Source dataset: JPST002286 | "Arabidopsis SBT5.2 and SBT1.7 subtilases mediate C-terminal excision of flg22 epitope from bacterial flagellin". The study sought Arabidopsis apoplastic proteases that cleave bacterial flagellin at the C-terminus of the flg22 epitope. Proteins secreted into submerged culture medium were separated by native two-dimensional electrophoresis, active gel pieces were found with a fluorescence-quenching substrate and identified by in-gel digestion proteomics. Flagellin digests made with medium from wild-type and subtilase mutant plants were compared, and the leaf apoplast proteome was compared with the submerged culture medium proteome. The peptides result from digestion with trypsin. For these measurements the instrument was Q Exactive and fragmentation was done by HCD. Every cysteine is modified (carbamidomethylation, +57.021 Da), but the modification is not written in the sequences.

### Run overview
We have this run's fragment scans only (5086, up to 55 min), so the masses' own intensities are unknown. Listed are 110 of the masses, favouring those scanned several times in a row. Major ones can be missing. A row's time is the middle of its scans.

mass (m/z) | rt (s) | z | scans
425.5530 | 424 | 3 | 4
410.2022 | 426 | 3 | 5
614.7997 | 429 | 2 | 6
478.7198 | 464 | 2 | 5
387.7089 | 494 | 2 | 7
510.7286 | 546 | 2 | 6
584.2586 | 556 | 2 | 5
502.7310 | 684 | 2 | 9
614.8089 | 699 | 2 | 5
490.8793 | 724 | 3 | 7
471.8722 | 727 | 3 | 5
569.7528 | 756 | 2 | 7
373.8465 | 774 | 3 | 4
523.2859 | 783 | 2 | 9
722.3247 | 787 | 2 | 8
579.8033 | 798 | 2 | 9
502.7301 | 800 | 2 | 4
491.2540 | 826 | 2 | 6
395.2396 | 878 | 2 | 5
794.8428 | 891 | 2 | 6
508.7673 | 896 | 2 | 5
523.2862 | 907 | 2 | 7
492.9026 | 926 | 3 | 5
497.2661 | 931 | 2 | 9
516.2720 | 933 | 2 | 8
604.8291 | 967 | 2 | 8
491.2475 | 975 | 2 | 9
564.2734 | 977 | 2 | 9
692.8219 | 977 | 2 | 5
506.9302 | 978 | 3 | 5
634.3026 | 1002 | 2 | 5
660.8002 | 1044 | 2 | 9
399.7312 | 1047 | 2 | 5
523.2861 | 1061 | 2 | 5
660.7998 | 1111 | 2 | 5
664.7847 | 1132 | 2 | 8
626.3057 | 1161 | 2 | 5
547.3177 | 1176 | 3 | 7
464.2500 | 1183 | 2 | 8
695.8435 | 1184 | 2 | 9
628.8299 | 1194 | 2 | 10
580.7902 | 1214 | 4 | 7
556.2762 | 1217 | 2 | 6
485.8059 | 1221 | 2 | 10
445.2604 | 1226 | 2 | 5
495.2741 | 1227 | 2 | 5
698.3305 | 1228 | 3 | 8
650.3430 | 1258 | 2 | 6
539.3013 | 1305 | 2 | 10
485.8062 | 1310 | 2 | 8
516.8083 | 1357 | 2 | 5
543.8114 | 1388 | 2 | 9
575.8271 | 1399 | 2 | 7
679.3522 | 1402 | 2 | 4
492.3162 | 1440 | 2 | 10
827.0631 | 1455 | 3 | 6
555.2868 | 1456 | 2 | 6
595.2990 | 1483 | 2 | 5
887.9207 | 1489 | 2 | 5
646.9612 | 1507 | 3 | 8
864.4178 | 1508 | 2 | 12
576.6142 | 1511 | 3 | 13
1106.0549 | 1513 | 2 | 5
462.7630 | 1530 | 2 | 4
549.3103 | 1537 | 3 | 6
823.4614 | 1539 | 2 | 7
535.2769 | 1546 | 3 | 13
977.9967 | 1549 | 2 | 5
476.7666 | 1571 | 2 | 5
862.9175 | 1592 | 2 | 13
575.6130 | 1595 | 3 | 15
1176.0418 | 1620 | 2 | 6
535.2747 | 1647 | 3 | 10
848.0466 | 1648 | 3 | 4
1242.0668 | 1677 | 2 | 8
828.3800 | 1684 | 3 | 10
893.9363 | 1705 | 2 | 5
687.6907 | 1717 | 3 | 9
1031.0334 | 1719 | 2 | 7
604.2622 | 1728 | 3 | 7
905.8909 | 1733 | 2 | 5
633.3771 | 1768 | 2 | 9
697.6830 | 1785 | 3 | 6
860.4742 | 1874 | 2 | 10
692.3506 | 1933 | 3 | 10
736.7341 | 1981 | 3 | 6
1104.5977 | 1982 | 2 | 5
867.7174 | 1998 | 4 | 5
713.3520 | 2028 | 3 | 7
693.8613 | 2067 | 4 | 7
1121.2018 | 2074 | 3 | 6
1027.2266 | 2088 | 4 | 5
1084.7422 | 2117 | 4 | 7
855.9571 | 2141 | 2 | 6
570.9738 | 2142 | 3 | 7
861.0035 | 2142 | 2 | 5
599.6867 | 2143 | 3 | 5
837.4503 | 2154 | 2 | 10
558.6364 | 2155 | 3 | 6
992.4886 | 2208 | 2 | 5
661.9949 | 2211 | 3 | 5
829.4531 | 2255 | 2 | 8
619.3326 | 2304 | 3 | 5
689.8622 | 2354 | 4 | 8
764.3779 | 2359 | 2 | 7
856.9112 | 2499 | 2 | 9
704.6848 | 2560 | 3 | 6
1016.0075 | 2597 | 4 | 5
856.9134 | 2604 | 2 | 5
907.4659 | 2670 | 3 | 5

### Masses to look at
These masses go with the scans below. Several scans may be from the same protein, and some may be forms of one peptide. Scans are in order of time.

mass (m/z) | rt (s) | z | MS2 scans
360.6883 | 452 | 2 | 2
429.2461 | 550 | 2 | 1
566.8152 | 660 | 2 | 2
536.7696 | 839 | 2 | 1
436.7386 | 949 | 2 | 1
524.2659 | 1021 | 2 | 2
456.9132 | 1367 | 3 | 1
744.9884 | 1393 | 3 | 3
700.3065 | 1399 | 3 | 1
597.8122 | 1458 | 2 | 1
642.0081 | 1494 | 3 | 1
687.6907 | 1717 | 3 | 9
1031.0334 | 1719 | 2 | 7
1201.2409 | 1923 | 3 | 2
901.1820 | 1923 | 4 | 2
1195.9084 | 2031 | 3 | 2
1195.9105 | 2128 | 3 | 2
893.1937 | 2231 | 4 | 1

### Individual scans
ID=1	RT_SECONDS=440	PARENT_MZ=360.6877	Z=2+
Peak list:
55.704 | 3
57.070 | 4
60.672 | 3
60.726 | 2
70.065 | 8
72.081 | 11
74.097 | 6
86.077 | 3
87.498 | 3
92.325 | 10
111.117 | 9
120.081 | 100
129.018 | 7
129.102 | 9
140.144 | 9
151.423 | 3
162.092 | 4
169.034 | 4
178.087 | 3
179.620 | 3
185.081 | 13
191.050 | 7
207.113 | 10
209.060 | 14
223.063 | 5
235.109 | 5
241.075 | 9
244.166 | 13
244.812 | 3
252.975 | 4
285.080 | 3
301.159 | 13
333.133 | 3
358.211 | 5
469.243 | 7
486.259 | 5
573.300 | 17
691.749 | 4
Marked peaks: 358.211 y_4, 486.259 y_5 +Q, 235.109 b_2 +YA, 129.102 y_1-18, 469.243 y_5-17, 207.113 a_2, 70.065 P immonium
Possible peptides:
1. YAQPGGK (0.90)
Protein: Zinc finger PHD-type domain-containing protein (AXX17_At4g10540, A0A178V0B6, Arabidopsis thaliana)

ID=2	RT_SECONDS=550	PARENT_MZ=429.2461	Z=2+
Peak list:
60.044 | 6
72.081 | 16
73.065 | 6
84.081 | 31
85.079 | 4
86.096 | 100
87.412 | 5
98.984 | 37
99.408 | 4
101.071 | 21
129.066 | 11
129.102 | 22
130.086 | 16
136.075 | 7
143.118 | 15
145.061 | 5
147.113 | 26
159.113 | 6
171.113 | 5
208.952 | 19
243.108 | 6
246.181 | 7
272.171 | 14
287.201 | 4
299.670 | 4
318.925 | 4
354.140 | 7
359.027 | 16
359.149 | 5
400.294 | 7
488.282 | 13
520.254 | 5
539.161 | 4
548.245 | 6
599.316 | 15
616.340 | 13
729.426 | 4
Marked peaks: 147.113 y_1 +K, 246.181 y_2 +V, 488.282 y_4 +NQ, 616.340 y_5 +Q, 729.426 y_6 +L, 129.066 b_2 +AG, 129.102 y_1-18, 130.086 y_1-17, 599.316 y_5-17, 101.071 a_2, 143.118 GL-28 internal, 171.113 GL internal, 243.108 QN internal, 72.081 V immonium, 84.081 K-17 immonium, 86.096 L/I immonium
Possible peptides:
1. AGLQNQVK (0.99)
Protein: Glucan endo-1,3-beta-glucosidase 6 (At5g58090, Q93Z08, Arabidopsis thaliana)

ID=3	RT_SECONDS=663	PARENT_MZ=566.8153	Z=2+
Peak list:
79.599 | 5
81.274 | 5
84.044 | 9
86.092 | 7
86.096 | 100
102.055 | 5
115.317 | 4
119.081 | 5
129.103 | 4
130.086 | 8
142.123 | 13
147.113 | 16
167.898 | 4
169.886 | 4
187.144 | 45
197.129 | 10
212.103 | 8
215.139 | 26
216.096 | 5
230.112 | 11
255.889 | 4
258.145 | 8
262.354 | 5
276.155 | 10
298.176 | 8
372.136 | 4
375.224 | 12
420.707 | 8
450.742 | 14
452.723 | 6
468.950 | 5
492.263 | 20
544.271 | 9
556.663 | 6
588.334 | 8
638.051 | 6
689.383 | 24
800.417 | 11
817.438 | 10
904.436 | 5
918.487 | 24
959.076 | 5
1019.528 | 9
Marked peaks: 147.113 y_1 +K, 276.155 y_2 +E, 588.334 y_5 +VVN, 689.383 y_6 +T, 817.438 y_8 +GA, 918.487 y_9 +T, 1019.528 y_10 +T, 215.139 b_2 +IT, 129.103 y_1-18, 130.086 y_1-17, 258.145 y_2-18, 800.417 y_8-17, 450.742 y_9-18^2, 197.129 b_2-18, 298.176 b_3-18, 187.144 a_2, 212.103 TGA-18 internal, 230.112 TGA internal, 84.044 E-18 immonium, 86.096 L/I immonium, 102.055 E immonium
Possible peptides:
1. ITTGATVVNEK (0.95)
Protein: Uncharacterized protein LOC104225616 isoform X1 (LOC104225616, A0A1U7WET7, Nicotiana sylvestris)

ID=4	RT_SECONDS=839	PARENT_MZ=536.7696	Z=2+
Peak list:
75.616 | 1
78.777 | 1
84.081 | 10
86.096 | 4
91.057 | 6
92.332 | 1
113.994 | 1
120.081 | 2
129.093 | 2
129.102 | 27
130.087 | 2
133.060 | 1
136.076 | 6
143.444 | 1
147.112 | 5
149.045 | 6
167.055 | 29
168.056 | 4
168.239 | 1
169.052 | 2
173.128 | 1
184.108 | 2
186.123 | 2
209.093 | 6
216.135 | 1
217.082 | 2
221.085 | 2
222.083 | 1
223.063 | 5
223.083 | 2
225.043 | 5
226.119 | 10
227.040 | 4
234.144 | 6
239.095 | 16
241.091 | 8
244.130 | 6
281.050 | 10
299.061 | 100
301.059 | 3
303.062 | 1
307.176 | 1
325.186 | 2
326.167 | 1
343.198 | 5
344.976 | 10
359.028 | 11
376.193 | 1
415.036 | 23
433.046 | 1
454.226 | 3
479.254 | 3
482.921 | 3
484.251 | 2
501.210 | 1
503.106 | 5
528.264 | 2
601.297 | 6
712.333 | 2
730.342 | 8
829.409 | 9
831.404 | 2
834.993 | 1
Marked peaks: 147.112 y_1 +K, 234.144 y_2 +S, 454.226 y_4 +GY, 601.297 y_5 +F, 730.342 y_6 +E, 829.409 y_7 +V, 479.254 y_8^2 +K, 244.130 b_2 +DK, 343.198 b_3 +V, 129.102 y_1-18, 130.087 y_1-17, 712.333 y_6-18, 226.119 b_2-18, 325.186 b_3-18, 326.167 b_3-17, 216.135 a_2, 84.081 K-17 immonium, 120.081 F immonium, 136.076 Y immonium
Possible peptides:
1. DKVEFGYSK (0.99)
Protein: Cystine lyase CORI3 (CORI3, Q9SUR6, Arabidopsis thaliana)

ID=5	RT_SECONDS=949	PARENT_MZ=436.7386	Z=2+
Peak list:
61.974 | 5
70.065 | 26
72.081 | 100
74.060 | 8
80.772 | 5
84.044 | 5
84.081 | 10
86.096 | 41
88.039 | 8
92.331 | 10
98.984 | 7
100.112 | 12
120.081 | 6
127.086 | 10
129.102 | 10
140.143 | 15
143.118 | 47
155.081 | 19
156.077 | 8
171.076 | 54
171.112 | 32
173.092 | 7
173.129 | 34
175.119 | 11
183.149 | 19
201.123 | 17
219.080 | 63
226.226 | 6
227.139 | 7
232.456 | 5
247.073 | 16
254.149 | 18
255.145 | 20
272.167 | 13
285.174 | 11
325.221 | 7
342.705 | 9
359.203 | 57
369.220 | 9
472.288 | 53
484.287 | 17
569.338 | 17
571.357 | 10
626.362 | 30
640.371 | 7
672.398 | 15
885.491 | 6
Marked peaks: nothing assigned
Possible peptides: unidentified

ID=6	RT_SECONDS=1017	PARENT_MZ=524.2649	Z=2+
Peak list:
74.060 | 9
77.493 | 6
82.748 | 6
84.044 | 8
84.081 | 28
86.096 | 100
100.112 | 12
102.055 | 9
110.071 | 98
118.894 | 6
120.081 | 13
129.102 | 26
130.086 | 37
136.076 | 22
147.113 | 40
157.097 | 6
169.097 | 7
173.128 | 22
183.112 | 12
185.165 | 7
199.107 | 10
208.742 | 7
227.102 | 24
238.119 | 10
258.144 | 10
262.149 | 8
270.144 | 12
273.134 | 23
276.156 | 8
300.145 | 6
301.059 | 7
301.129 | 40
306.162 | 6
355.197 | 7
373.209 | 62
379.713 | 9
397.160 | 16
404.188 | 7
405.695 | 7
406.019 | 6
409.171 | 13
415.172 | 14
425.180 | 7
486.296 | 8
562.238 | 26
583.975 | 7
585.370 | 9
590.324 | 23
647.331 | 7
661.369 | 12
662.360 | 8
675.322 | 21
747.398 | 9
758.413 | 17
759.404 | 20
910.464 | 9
Marked peaks: 147.113 y_1 +K, 276.156 y_2 +E, 373.209 y_3 +P, 486.296 y_4 +L, 747.398 y_6 +NF, 910.464 y_7 +Y, 301.129 b_2 +HY, 415.172 b_3 +N, 562.238 b_4 +F, 675.322 b_5 +L, 129.102 y_1-18, 130.086 y_1-17, 258.144 y_2-18, 355.197 y_3-18, 397.160 b_3-18, 273.134 a_2, 647.331 a_5, 199.107 PE-28 internal, 227.102 PE internal, 425.180 YNF internal, 84.044 E-18 immonium, 84.081 K-17 immonium, 86.096 L/I immonium, 102.055 E immonium, 110.071 H immonium, 120.081 F immonium, 136.076 Y immonium
Possible peptides:
1. HYNFLPEK (0.99)
Protein: Cystine lyase CORI3 (CORI3, Q9SUR6, Arabidopsis thaliana)

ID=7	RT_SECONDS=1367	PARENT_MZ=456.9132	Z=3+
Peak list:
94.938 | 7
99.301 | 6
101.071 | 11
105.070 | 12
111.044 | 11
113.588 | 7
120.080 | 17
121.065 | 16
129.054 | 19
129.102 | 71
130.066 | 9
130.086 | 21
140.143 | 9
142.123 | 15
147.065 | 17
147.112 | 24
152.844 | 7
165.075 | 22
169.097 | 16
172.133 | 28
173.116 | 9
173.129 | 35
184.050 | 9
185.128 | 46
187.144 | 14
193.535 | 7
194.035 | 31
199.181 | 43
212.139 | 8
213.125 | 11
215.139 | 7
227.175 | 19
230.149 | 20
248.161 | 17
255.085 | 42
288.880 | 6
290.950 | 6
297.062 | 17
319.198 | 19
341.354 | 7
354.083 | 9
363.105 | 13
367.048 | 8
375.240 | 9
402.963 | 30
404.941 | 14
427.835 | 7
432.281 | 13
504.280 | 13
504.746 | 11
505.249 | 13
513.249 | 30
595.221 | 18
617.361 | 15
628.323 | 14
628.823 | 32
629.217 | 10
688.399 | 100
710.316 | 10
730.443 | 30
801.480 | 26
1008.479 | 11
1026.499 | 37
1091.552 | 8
Marked peaks: nothing assigned
Possible peptides: unidentified

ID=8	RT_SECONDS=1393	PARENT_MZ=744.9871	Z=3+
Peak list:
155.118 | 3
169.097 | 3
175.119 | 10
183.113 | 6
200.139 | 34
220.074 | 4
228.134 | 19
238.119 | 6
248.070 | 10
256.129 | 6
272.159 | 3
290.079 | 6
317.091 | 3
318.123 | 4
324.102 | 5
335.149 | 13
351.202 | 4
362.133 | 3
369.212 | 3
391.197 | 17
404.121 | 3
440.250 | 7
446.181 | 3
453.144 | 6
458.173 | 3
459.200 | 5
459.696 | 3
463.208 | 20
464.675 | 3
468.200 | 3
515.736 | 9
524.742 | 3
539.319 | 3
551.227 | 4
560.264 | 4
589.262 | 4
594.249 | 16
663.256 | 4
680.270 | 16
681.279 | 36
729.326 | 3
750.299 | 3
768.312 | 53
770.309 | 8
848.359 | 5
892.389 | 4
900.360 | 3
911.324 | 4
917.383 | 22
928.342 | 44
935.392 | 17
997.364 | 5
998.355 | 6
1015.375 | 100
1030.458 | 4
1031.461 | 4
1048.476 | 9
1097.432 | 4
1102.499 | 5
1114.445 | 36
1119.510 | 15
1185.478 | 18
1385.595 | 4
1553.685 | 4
Marked peaks: 175.119 y_1 +R, 335.149 y_2 +C, 463.208 y_3 +Q, 594.249 y_4 +M, 681.279 y_5 +S, 768.312 y_6 +S, 928.342 y_7 +C, 464.675 y_7^2, 1015.375 y_8 +S, 1114.445 y_9 +V, 1185.478 y_10 +A, 1385.595 y_12 +SL, 1553.685 y_14 +PA, 228.134 b_2 +NL, 391.197 b_3 +Y, 551.227 b_4 +C, 680.270 b_5 +E, 848.359 b_7 +PA, 935.392 b_8 +S, 1048.476 b_9 +L, 1119.510 b_10 +A, 318.123 y_2-17, 446.181 y_3-17, 750.299 y_6-18, 911.324 y_7-17, 997.364 y_8-18, 998.355 y_8-17, 917.383 b_8-18, 1030.458 b_9-18, 200.139 a_2, 169.097 PA internal, 220.074 SC-28 internal, 238.119 PAS-18 internal, 248.070 SC internal, 256.129 PAS internal, 272.159 ASL internal, 290.079 CE internal, 324.102 YC internal, 369.212 PASL internal, 440.250 PASLA internal, 453.144 YCE internal, 458.173 CEPA internal, 539.319 PASLAV internal, 1031.461 b_9-18+i
Possible peptides:
1. NLYCEPASLAVSCSSMQCR (0.99)
Protein: LysM domain-containing GPI-anchored protein 1 (LYM1, Q93ZH0, Arabidopsis thaliana)

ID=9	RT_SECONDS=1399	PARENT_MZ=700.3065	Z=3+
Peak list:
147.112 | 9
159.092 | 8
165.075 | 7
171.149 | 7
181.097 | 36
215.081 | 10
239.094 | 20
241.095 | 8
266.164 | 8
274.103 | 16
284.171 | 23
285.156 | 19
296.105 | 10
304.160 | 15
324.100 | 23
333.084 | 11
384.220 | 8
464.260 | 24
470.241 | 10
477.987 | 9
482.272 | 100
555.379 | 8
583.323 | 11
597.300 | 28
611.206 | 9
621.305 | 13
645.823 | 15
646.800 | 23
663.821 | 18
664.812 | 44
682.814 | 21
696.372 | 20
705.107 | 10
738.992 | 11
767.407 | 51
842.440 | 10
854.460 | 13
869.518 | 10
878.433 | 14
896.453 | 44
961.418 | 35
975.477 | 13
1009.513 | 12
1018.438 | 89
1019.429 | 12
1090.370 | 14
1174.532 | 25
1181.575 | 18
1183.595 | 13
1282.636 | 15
Marked peaks: 147.112 y_1 +K, 284.171 y_2 +H, 482.272 y_4 +PT, 597.300 y_5 +D, 696.372 y_6 +V, 767.407 y_7 +A, 896.453 y_8 +E, 1009.513 y_9 +I, 1181.575 y_11 +GD, 1282.636 y_12 +T, 324.100 b_2 +YC, 1090.370 b_10, 464.260 y_4-18, 878.433 y_8-18, 296.105 a_2, 274.103 TGD internal, 333.084 CDG internal
Possible peptides:
1. YCDGSSFTGDIEAVDPTHK (0.99)
Protein: Pectin acetylesterase 11 (PAE11, Q9FH82, Arabidopsis thaliana)

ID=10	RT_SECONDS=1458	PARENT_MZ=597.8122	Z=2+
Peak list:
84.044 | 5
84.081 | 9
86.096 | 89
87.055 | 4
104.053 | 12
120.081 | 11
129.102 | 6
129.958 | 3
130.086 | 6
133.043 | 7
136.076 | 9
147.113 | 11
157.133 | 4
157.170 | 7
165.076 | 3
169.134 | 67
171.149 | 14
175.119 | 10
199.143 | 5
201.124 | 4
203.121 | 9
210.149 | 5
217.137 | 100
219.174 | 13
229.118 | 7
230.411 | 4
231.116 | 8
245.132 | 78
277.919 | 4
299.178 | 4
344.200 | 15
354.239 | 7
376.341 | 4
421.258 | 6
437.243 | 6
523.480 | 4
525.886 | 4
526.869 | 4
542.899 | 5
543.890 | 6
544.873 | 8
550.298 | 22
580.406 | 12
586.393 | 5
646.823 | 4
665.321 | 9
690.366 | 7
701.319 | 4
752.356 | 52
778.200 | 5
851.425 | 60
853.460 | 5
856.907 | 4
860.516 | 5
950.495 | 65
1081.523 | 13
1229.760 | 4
Marked peaks: 175.119 y_1 +R, 421.258 y_3 +VF, 550.298 y_4 +E, 665.321 y_5 +D, 752.356 y_6 +S, 851.425 y_7 +V, 950.495 y_8 +V, 245.132 b_2 +IM, 344.200 b_3 +V, 217.137 a_2, 171.149 VV-28 internal, 199.143 VV internal, 201.124 EV-28 internal, 203.121 MV-28 internal, 229.118 EV internal, 231.116 MV internal, 84.044 E-18 immonium, 86.096 L/I immonium, 104.053 M immonium, 120.081 F immonium
Possible peptides:
1. IMVVSDEVFR (0.99)
Protein: Cystine lyase CORI3 (CORI3, Q9SUR6, Arabidopsis thaliana)

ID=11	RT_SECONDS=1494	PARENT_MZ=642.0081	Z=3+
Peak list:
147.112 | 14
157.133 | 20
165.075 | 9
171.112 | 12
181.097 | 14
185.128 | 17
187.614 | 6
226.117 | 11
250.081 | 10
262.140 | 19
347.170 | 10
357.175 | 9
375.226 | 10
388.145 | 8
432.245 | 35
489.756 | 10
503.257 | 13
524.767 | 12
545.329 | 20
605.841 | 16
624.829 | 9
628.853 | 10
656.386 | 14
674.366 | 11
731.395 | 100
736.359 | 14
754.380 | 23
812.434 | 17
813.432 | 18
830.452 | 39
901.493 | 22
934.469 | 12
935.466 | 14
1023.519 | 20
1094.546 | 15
Marked peaks: 147.112 y_1 +K, 262.140 y_2 +D, 375.226 y_3 +L, 432.245 y_4 +G, 545.329 y_5 +I, 674.366 y_6 +E, 731.395 y_7 +G, 830.452 y_8 +V, 901.493 y_9 +A, 754.380 b_6, 1023.519 b_9 +PTA, 1094.546 b_10 +A, 813.432 y_8-17, 736.359 b_6-18, 934.469 b_8-18, 935.466 b_8-17, 503.257 b_9-18^2, 171.112 AV internal, 357.175 AVGE internal
Possible peptides:
1. KFFETTPTAAVGEIGLDK (0.99)
Protein: T21P5.8 protein (At3g03500, Q9SRQ4, Arabidopsis thaliana)

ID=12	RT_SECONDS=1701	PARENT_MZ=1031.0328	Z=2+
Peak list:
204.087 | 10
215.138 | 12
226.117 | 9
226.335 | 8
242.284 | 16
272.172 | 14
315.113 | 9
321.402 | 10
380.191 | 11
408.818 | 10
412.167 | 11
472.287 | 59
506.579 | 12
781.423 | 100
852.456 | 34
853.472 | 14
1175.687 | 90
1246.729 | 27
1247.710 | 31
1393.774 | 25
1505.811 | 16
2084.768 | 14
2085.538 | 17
Marked peaks: 272.172 y_2 +PR, 472.287 y_4 +TV, 781.423 y_7 +PPD, 852.456 y_8 +A, 1175.687 y_11 +PLL, 1246.729 y_12 +A, 1393.774 y_13 +F, 315.113 b_3 +CPG, 412.167 b_4 +P, 226.117 PQ internal, 380.191 PGPQ internal
Possible peptides:
1. CPGPQQFAPLLAPPDTVPR (0.99)
Protein: LysM domain-containing GPI-anchored protein 1 (LYM1, Q93ZH0, Arabidopsis thaliana)

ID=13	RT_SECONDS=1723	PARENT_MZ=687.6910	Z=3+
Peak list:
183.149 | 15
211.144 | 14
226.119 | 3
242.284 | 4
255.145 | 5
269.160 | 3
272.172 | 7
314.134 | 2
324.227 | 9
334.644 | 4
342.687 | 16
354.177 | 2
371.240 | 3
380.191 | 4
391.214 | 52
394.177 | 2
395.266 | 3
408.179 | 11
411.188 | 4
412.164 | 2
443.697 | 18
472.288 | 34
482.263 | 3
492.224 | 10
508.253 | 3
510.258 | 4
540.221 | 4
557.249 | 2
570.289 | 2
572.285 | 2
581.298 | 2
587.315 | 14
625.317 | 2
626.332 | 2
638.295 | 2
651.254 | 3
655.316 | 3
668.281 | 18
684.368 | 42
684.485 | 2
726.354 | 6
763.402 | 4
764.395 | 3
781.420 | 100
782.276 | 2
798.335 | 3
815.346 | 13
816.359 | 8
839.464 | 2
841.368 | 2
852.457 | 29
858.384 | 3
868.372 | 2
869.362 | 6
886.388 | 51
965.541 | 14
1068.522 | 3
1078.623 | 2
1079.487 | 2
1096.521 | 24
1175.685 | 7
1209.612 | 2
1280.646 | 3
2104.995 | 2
Same neutral mass as scan 12, at another charge and at about the same time. The peaks in common include scan 12's b_4, y_2, y_4, y_7, y_8 and y_11.
Marked peaks: 272.172 y_2 +PR, 371.240 y_3 +V, 472.288 y_4 +T, 587.315 y_5 +D, 684.368 y_6 +P, 342.687 y_6^2, 781.420 y_7 +P, 391.214 y_7^2, 852.457 y_8 +A, 965.541 y_9 +L, 1078.623 y_10 +L, 1175.685 y_11 +P, 412.164 b_4, 540.221 b_5 +Q, 668.281 b_6 +Q, 815.346 b_7 +F, 886.388 b_8 +A, 1096.521 b_10 +PL, 1209.612 b_11 +L, 1280.646 b_12 +A, 255.145 y_2-17, 570.289 y_5-17, 764.395 y_7-17, 651.254 b_6-17, 868.372 b_8-18, 869.362 b_8-17, 1068.522 a_10, 183.149 PL-28 internal, 211.144 PL internal, 226.119 PQ internal, 314.134 PDT internal, 324.227 PLL internal, 354.177 PQQ internal, 380.191 PGPQ internal, 395.266 APLL internal, 411.188 PPDT internal, 508.253 PGPQQ internal, 510.258 PPDTV internal, 572.285 PQQFA internal, 655.316 PGPQQF internal
Possible peptides:
1. CPGPQQFAPLLAPPDTVPR (0.98)
Protein: LysM domain-containing GPI-anchored protein 1 (LYM1, Q93ZH0, Arabidopsis thaliana)

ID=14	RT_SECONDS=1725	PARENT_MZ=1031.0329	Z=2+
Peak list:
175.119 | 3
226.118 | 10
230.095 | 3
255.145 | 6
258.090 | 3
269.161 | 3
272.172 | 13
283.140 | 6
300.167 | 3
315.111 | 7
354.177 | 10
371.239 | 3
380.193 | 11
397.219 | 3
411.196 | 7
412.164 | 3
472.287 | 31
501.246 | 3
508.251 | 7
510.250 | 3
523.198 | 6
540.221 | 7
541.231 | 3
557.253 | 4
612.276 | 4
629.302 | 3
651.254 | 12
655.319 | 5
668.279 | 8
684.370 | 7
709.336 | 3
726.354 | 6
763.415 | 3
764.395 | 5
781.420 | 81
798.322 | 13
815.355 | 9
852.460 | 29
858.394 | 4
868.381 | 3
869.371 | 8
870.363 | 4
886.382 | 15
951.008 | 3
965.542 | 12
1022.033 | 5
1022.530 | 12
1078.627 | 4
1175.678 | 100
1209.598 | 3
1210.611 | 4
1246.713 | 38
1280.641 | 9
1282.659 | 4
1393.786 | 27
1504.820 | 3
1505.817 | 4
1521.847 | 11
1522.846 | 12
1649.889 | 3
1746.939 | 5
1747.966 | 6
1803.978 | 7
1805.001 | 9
The same neutral mass as scan 13, at another charge and at about the same time. The peaks in common include scan 13's y_3, y_4, y_6, y_7, y_8, y_9, y_10 and y_11.
Marked peaks: 175.119 y_1 +R, 272.172 y_2 +P, 371.239 y_3 +V, 472.287 y_4 +T, 684.370 y_6 +PD, 781.420 y_7 +P, 852.460 y_8 +A, 965.542 y_9 +L, 1078.627 y_10 +L, 1175.678 y_11 +P, 1246.713 y_12 +A, 1393.786 y_13 +F, 1521.847 y_14 +Q, 1649.889 y_15 +Q, 1746.939 y_16 +P, 1803.978 y_17 +G, 951.008 y_18^2 +P, 258.090 b_2 +CP, 315.111 b_3 +G, 412.164 b_4 +P, 540.221 b_5 +Q, 668.279 b_6 +Q, 815.355 b_7 +F, 886.382 b_8 +A, 1209.598 b_11 +PLL, 1280.641 b_12 +A, 255.145 y_2-17, 763.415 y_7-18, 764.395 y_7-17, 1504.820 y_14-17, 523.198 b_5-17, 651.254 b_6-17, 798.322 b_7-17, 868.381 b_8-18, 869.371 b_8-17, 230.095 a_2, 858.394 a_8, 1022.033 precursor-18^2, 1022.530 precursor-17^2, 226.118 PQ internal, 283.140 GPQ internal, 354.177 PQQ internal, 380.193 PGPQ internal, 411.196 GPQQ internal, 501.246 PQQF internal, 508.251 PGPQQ internal, 655.319 PGPQQF internal, 1210.611 b_11+i, 1505.817 y_14-17+i, 1522.846 y_14+i
Possible peptides:
1. CPGPQQFAPLLAPPDTVPR (0.99)
Protein: LysM domain-containing GPI-anchored protein 1 (LYM1, Q93ZH0, Arabidopsis thaliana)

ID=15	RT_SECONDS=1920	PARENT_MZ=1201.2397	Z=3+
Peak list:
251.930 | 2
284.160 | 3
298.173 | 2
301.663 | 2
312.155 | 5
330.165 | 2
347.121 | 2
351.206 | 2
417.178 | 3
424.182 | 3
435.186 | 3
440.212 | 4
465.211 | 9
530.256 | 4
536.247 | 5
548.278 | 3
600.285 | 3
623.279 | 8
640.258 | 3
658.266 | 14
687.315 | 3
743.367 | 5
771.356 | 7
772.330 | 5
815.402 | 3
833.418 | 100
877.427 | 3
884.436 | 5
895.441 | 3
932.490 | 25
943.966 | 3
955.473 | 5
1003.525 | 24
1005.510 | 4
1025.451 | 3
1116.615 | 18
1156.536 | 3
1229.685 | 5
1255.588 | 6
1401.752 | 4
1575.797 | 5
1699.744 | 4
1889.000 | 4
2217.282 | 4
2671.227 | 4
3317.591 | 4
Marked peaks: 465.211 y_4, 536.247 y_5 +A, 623.279 y_6 +S, 833.418 y_8 +PL, 932.490 y_9 +V, 1003.525 y_10 +A, 1116.615 y_11 +L, 1229.685 y_12 +I, 1401.752 y_14 +GD, 1575.797 y_16 +SS, 943.966 y_19^2 +PDV, 895.441 b_8, 1156.536 b_10 +M[Oxidation]N, 1255.588 b_11 +V, 815.402 y_8-18, 435.186 b_4-18, 548.278 b_5-18, 877.427 b_8-18, 312.155 PDV internal, 330.165 ITD internal, 347.121 SSGD internal, 600.285 PLSACA internal
Possible peptides:
1. YSTTITDLM[Oxidation]NVNAM[Oxidation]GAPDVSSGDILAVPLSACASK (0.90)
Protein: LysM domain-containing GPI-anchored protein 1 (LYM1, Q93ZH0, Arabidopsis thaliana)

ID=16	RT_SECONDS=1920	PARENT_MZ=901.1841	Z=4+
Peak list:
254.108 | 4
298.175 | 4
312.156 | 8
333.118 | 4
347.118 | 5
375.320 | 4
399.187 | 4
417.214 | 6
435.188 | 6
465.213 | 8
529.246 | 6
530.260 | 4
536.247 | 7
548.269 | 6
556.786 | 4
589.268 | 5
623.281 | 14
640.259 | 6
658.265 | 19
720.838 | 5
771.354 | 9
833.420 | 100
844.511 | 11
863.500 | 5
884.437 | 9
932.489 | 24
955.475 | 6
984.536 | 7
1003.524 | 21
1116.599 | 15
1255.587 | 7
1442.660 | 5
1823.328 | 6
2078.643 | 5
Same neutral mass as scan 15, in a different charge state and at about the same time. Shared peaks include that scan's b_11, y_4, y_5, y_6, y_8, y_9, y_10 and y_11.
Marked peaks: 465.213 y_4, 536.247 y_5 +A, 623.281 y_6 +S, 833.420 y_8 +PL, 417.214 y_8^2, 932.489 y_9 +V, 1003.524 y_10 +A, 1116.599 y_11 +L, 1255.587 b_11, 435.188 b_4-18, 548.269 b_5-18, 298.175 PLS internal, 312.156 PDV internal, 347.118 SSGD internal, 399.187 PDVS internal, 529.246 PLSAC internal
Possible peptides:
1. YSTTITDLM[Oxidation]NVNAM[Oxidation]GAPDVSSGDILAVPLSACASK (0.60)
Protein: LysM domain-containing GPI-anchored protein 1 (LYM1, Q93ZH0, Arabidopsis thaliana), if the peptide is right

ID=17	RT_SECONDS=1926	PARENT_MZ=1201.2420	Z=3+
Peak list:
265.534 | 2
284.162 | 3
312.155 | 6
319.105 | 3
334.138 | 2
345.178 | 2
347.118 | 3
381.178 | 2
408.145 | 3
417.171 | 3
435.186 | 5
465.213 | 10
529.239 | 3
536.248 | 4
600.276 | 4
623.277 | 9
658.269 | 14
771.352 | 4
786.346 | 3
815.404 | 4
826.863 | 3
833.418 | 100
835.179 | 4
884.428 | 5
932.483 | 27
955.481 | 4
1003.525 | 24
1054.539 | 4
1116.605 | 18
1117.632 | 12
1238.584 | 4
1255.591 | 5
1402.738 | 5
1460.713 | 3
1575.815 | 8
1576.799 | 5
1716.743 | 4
Same precursor as scan 15 and at about the same time. The peaks in common include scan 15's y_4, y_5, y_6, y_8, y_9, y_10, y_11 and y_16.
Marked peaks: 465.213 y_4, 536.248 y_5 +A, 623.277 y_6 +S, 833.418 y_8 +PL, 932.483 y_9 +V, 1003.525 y_10 +A, 1116.605 y_11 +L, 1575.815 y_16, 1255.591 b_11, 815.404 y_8-18, 334.138 b_3-18, 435.186 b_4-18, 312.155 PDV internal, 319.105 SAC internal, 347.118 SSGD internal
Possible peptides:
1. YSTTITDLM[Oxidation]NVNAM[Oxidation]GAPDVSSGDILAVPLSACASK (0.90)
Protein: LysM domain-containing GPI-anchored protein 1 (LYM1, Q93ZH0, Arabidopsis thaliana)

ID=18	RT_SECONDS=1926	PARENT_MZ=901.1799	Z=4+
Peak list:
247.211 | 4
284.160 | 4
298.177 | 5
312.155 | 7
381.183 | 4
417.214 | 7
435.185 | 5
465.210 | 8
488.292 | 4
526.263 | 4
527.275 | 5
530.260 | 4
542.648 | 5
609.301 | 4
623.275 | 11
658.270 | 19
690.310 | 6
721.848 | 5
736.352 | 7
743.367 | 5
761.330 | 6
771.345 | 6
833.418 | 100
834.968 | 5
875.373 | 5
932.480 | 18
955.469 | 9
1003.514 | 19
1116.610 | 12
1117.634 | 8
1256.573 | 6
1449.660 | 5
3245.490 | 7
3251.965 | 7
Same neutral mass as scan 15, in a different charge state and at about the same time. Recurring here: that scan's y_4, y_6, y_8, y_9, y_10 and y_11.
Marked peaks: 465.210 y_4, 623.275 y_6 +SA, 736.352 y_7 +L, 833.418 y_8 +P, 417.214 y_8^2, 932.480 y_9 +V, 1003.514 y_10 +A, 1116.610 y_11 +L, 435.185 b_4-18, 298.177 PLS internal, 312.155 PDV internal
Possible peptides:
1. YSTTITDLM[Oxidation]NVNAM[Oxidation]GAPDVSSGDILAVPLSACASK (0.60)
Protein: LysM domain-containing GPI-anchored protein 1 (LYM1, Q93ZH0, Arabidopsis thaliana), if the peptide is right

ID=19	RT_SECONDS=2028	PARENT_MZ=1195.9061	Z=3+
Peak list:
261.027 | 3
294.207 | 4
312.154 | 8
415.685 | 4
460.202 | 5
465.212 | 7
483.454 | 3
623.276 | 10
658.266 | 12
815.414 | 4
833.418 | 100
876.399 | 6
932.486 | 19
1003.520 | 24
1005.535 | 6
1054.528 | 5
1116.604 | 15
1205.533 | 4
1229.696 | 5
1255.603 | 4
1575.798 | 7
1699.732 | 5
Against scan 15, this peptide measures about 16.00 Da lighter. Shared peaks include scan 15's y_4, y_6, y_8, y_9, y_10, y_11, y_12 and y_16.
Marked peaks: 465.212 y_4, 623.276 y_6 +SA, 833.418 y_8 +PL, 932.486 y_9 +V, 1003.520 y_10 +A, 1116.604 y_11 +L, 1229.696 y_12 +I, 1575.798 y_16, 1255.603 b_11, 815.414 y_8-18, 312.154 PDV internal
Possible peptides:
1. YSTTITDLM[Oxidation]NVNAMGAPDVSSGDILAVPLSACASK (0.65)
2. YSTTITDLMNVNAM[Oxidation]GAPDVSSGDILAVPLSACASK (0.25)
Too few site-determining ions to place the modification firmly.
Protein: LysM domain-containing GPI-anchored protein 1 (LYM1, Q93ZH0, Arabidopsis thaliana)

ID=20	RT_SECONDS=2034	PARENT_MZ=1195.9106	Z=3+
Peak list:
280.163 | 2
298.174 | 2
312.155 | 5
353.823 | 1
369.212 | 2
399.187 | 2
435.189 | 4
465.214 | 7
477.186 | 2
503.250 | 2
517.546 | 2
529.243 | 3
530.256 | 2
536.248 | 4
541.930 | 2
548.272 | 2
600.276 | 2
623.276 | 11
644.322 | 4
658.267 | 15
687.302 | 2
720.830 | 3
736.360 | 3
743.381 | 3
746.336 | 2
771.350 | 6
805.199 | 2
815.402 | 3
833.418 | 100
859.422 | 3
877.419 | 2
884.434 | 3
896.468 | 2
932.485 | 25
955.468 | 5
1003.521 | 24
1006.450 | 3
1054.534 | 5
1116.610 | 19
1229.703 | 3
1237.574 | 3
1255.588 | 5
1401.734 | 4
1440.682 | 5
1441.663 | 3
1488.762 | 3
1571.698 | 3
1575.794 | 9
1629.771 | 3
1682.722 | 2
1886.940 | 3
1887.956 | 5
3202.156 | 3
Relative to scan 15, the neutral mass is about 15.99 Da lighter. Shared peaks include that scan's y_6, y_8, y_9, y_10, y_11, y_12, y_14 and y_16.
Marked peaks: 465.214 y_4, 536.248 y_5 +A, 623.276 y_6 +S, 736.360 y_7 +L, 833.418 y_8 +P, 932.485 y_9 +V, 1003.521 y_10 +A, 1116.610 y_11 +L, 1229.703 y_12 +I, 1401.734 y_14 +GD, 1488.762 y_15 +S, 1575.794 y_16 +S, 1886.940 y_19 +PDV, 1255.588 b_11, 1440.682 b_13 +NA, 1571.698 b_14 +M, 815.402 y_8-18, 435.189 b_4-18, 548.272 b_5-18, 877.419 b_8-18, 1237.574 b_11-18, 1682.722 b_16-17, 280.163 PLS-18 internal, 298.174 PLS internal, 312.155 PDV internal, 369.212 PLSA internal, 399.187 PDVS internal, 529.243 PLSAC internal, 600.276 PLSACA internal, 1887.956 y_19+i
Possible peptides:
1. YSTTITDLM[Oxidation]NVNAMGAPDVSSGDILAVPLSACASK (0.90)
Protein: LysM domain-containing GPI-anchored protein 1 (LYM1, Q93ZH0, Arabidopsis thaliana)

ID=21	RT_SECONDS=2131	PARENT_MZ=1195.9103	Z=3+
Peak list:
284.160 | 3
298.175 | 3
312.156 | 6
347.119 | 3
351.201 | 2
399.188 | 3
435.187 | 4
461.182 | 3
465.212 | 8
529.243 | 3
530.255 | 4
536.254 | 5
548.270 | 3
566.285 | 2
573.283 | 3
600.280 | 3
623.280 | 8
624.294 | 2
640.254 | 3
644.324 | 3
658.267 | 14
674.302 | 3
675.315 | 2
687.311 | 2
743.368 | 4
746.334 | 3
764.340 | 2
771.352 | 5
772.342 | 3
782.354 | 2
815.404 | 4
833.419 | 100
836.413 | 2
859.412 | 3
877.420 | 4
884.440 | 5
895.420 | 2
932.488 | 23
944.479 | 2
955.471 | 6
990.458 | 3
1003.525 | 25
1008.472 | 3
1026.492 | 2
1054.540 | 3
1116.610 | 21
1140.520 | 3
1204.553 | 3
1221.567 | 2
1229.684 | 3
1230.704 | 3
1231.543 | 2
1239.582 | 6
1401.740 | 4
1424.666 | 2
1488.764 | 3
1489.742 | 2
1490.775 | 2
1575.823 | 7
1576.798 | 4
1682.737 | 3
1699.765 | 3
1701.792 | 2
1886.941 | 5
The same precursor as scan 20, but 2 min later. A modification may sit on another residue here, which would move the fragments between the two sites. Shared peaks include scan 20's y_9, y_10, y_11, y_12, y_14, y_15, y_16 and y_19.
Marked peaks: 465.212 y_4, 536.254 y_5 +A, 623.280 y_6 +S, 833.419 y_8 +PL, 932.488 y_9 +V, 1003.525 y_10 +A, 1116.610 y_11 +L, 1229.684 y_12 +I, 1401.740 y_14 +GD, 1488.764 y_15 +S, 1575.823 y_16 +S, 1886.941 y_19 +PDV, 566.285 b_5, 782.354 b_7 +TD, 1026.492 b_9 +LM, 1140.520 b_10 +N, 1239.582 b_11 +V, 1424.666 b_13 +NA, 1699.765 b_16 +M[Oxidation]GA, 815.404 y_8-18, 435.187 b_4-18, 548.270 b_5-18, 764.340 b_7-18, 877.420 b_8-18, 1008.472 b_9-18, 1221.567 b_11-18, 1682.737 b_16-17, 298.175 PLS internal, 312.156 PDV internal, 347.119 SSGD internal, 399.188 PDVS internal, 529.243 PLSAC internal, 600.280 PLSACA internal
Possible peptides:
1. YSTTITDLMNVNAM[Oxidation]GAPDVSSGDILAVPLSACASK (0.99)
Protein: LysM domain-containing GPI-anchored protein 1 (LYM1, Q93ZH0, Arabidopsis thaliana)

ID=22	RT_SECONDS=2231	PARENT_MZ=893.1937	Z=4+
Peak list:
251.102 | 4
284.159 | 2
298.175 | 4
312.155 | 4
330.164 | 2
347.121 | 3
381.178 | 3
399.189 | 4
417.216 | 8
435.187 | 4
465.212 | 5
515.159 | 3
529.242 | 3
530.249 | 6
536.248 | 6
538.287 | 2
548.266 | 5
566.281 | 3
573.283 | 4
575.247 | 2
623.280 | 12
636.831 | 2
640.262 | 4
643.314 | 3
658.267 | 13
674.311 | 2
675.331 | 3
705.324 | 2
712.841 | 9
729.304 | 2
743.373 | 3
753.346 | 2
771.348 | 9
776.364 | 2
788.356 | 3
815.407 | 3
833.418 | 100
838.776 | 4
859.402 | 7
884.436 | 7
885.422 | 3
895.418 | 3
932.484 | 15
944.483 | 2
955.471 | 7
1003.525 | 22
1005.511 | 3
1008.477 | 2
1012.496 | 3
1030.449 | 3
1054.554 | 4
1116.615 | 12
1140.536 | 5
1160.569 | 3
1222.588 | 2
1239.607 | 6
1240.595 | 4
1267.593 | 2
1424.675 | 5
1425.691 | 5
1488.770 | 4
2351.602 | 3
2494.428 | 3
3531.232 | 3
Relative to scan 21, the neutral mass is about 15.96 Da lighter. The peaks in common include that scan's y_4, y_5, y_6, y_8, y_9, y_10, y_11 and y_15.
Marked peaks: 465.212 y_4, 536.248 y_5 +A, 623.280 y_6 +S, 833.418 y_8 +PL, 417.216 y_8^2, 932.484 y_9 +V, 1003.525 y_10 +A, 1116.615 y_11 +L, 1488.770 y_15, 251.102 b_2 +YS, 566.281 b_5 +TTI, 1140.536 b_10, 1239.607 b_11 +V, 1424.675 b_13 +NA, 815.407 y_8-18, 435.187 b_4-18, 548.266 b_5-18, 1008.477 b_9-18, 538.287 a_5, 298.175 PLS internal, 312.155 PDV internal, 330.164 ITD internal, 347.121 SSGD internal, 399.189 PDVS internal, 529.242 PLSAC internal
Possible peptides:
1. YSTTITDLMNVNAMGAPDVSSGDILAVPLSACASK (0.90)
Protein: LysM domain-containing GPI-anchored protein 1 (LYM1, Q93ZH0, Arabidopsis thaliana)

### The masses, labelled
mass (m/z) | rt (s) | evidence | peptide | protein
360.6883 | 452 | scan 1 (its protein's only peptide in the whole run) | YAQPGGK | Zinc finger PHD-type domain-containing protein (A0A178V0B6) (rests on one peptide)
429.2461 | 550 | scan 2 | AGLQNQVK | At5g58090
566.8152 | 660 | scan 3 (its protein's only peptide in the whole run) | ITTGATVVNEK | Uncharacterized protein LOC104225616 isoform X1 (A0A1U7WET7) (rests on one peptide)
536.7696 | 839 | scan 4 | DKVEFGYSK | CORI3
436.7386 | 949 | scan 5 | not assigned | -
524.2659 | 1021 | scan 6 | HYNFLPEK | CORI3
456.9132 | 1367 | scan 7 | not assigned | -
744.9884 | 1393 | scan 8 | NLYCEPASLAVSCSSMQCR | LYM1
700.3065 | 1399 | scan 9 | YCDGSSFTGDIEAVDPTHK | PAE11
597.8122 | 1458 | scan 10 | IMVVSDEVFR | CORI3
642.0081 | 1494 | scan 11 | KFFETTPTAAVGEIGLDK | T21P5.8 protein (Q9SRQ4)
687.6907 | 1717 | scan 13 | CPGPQQFAPLLAPPDTVPR | LYM1
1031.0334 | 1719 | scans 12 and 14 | CPGPQQFAPLLAPPDTVPR | LYM1
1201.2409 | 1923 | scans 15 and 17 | YSTTITDLM[Oxidation]NVNAM[Oxidation]GAPDVSSGDILAVPLSACASK | LYM1
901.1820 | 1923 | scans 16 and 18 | YSTTITDLM[Oxidation]NVNAM[Oxidation]GAPDVSSGDILAVPLSACASK (uncertain) | LYM1, if the peptide is right
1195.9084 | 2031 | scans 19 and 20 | YSTTITDLM[Oxidation]NVNAMGAPDVSSGDILAVPLSACASK | LYM1
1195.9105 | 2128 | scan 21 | YSTTITDLMNVNAM[Oxidation]GAPDVSSGDILAVPLSACASK | LYM1
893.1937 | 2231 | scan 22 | YSTTITDLMNVNAMGAPDVSSGDILAVPLSACASK | LYM1

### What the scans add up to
- Scans 4, 6 and 10: 3 peptides of Cystine lyase CORI3 (CORI3, Q9SUR6, Arabidopsis thaliana). These scans cover residues 150-157, 207-216 and 314-322 of its 422 residues.
- Scans 8, 12, 13, 14, 15, 17, 19, 20, 21 and 22: 3 peptides of LysM domain-containing GPI-anchored protein 1 (LYM1, Q93ZH0, Arabidopsis thaliana). These scans cover residues 193-227, 262-280 and 325-343 of its 416 residues. Scans 16 and 18 may belong here too.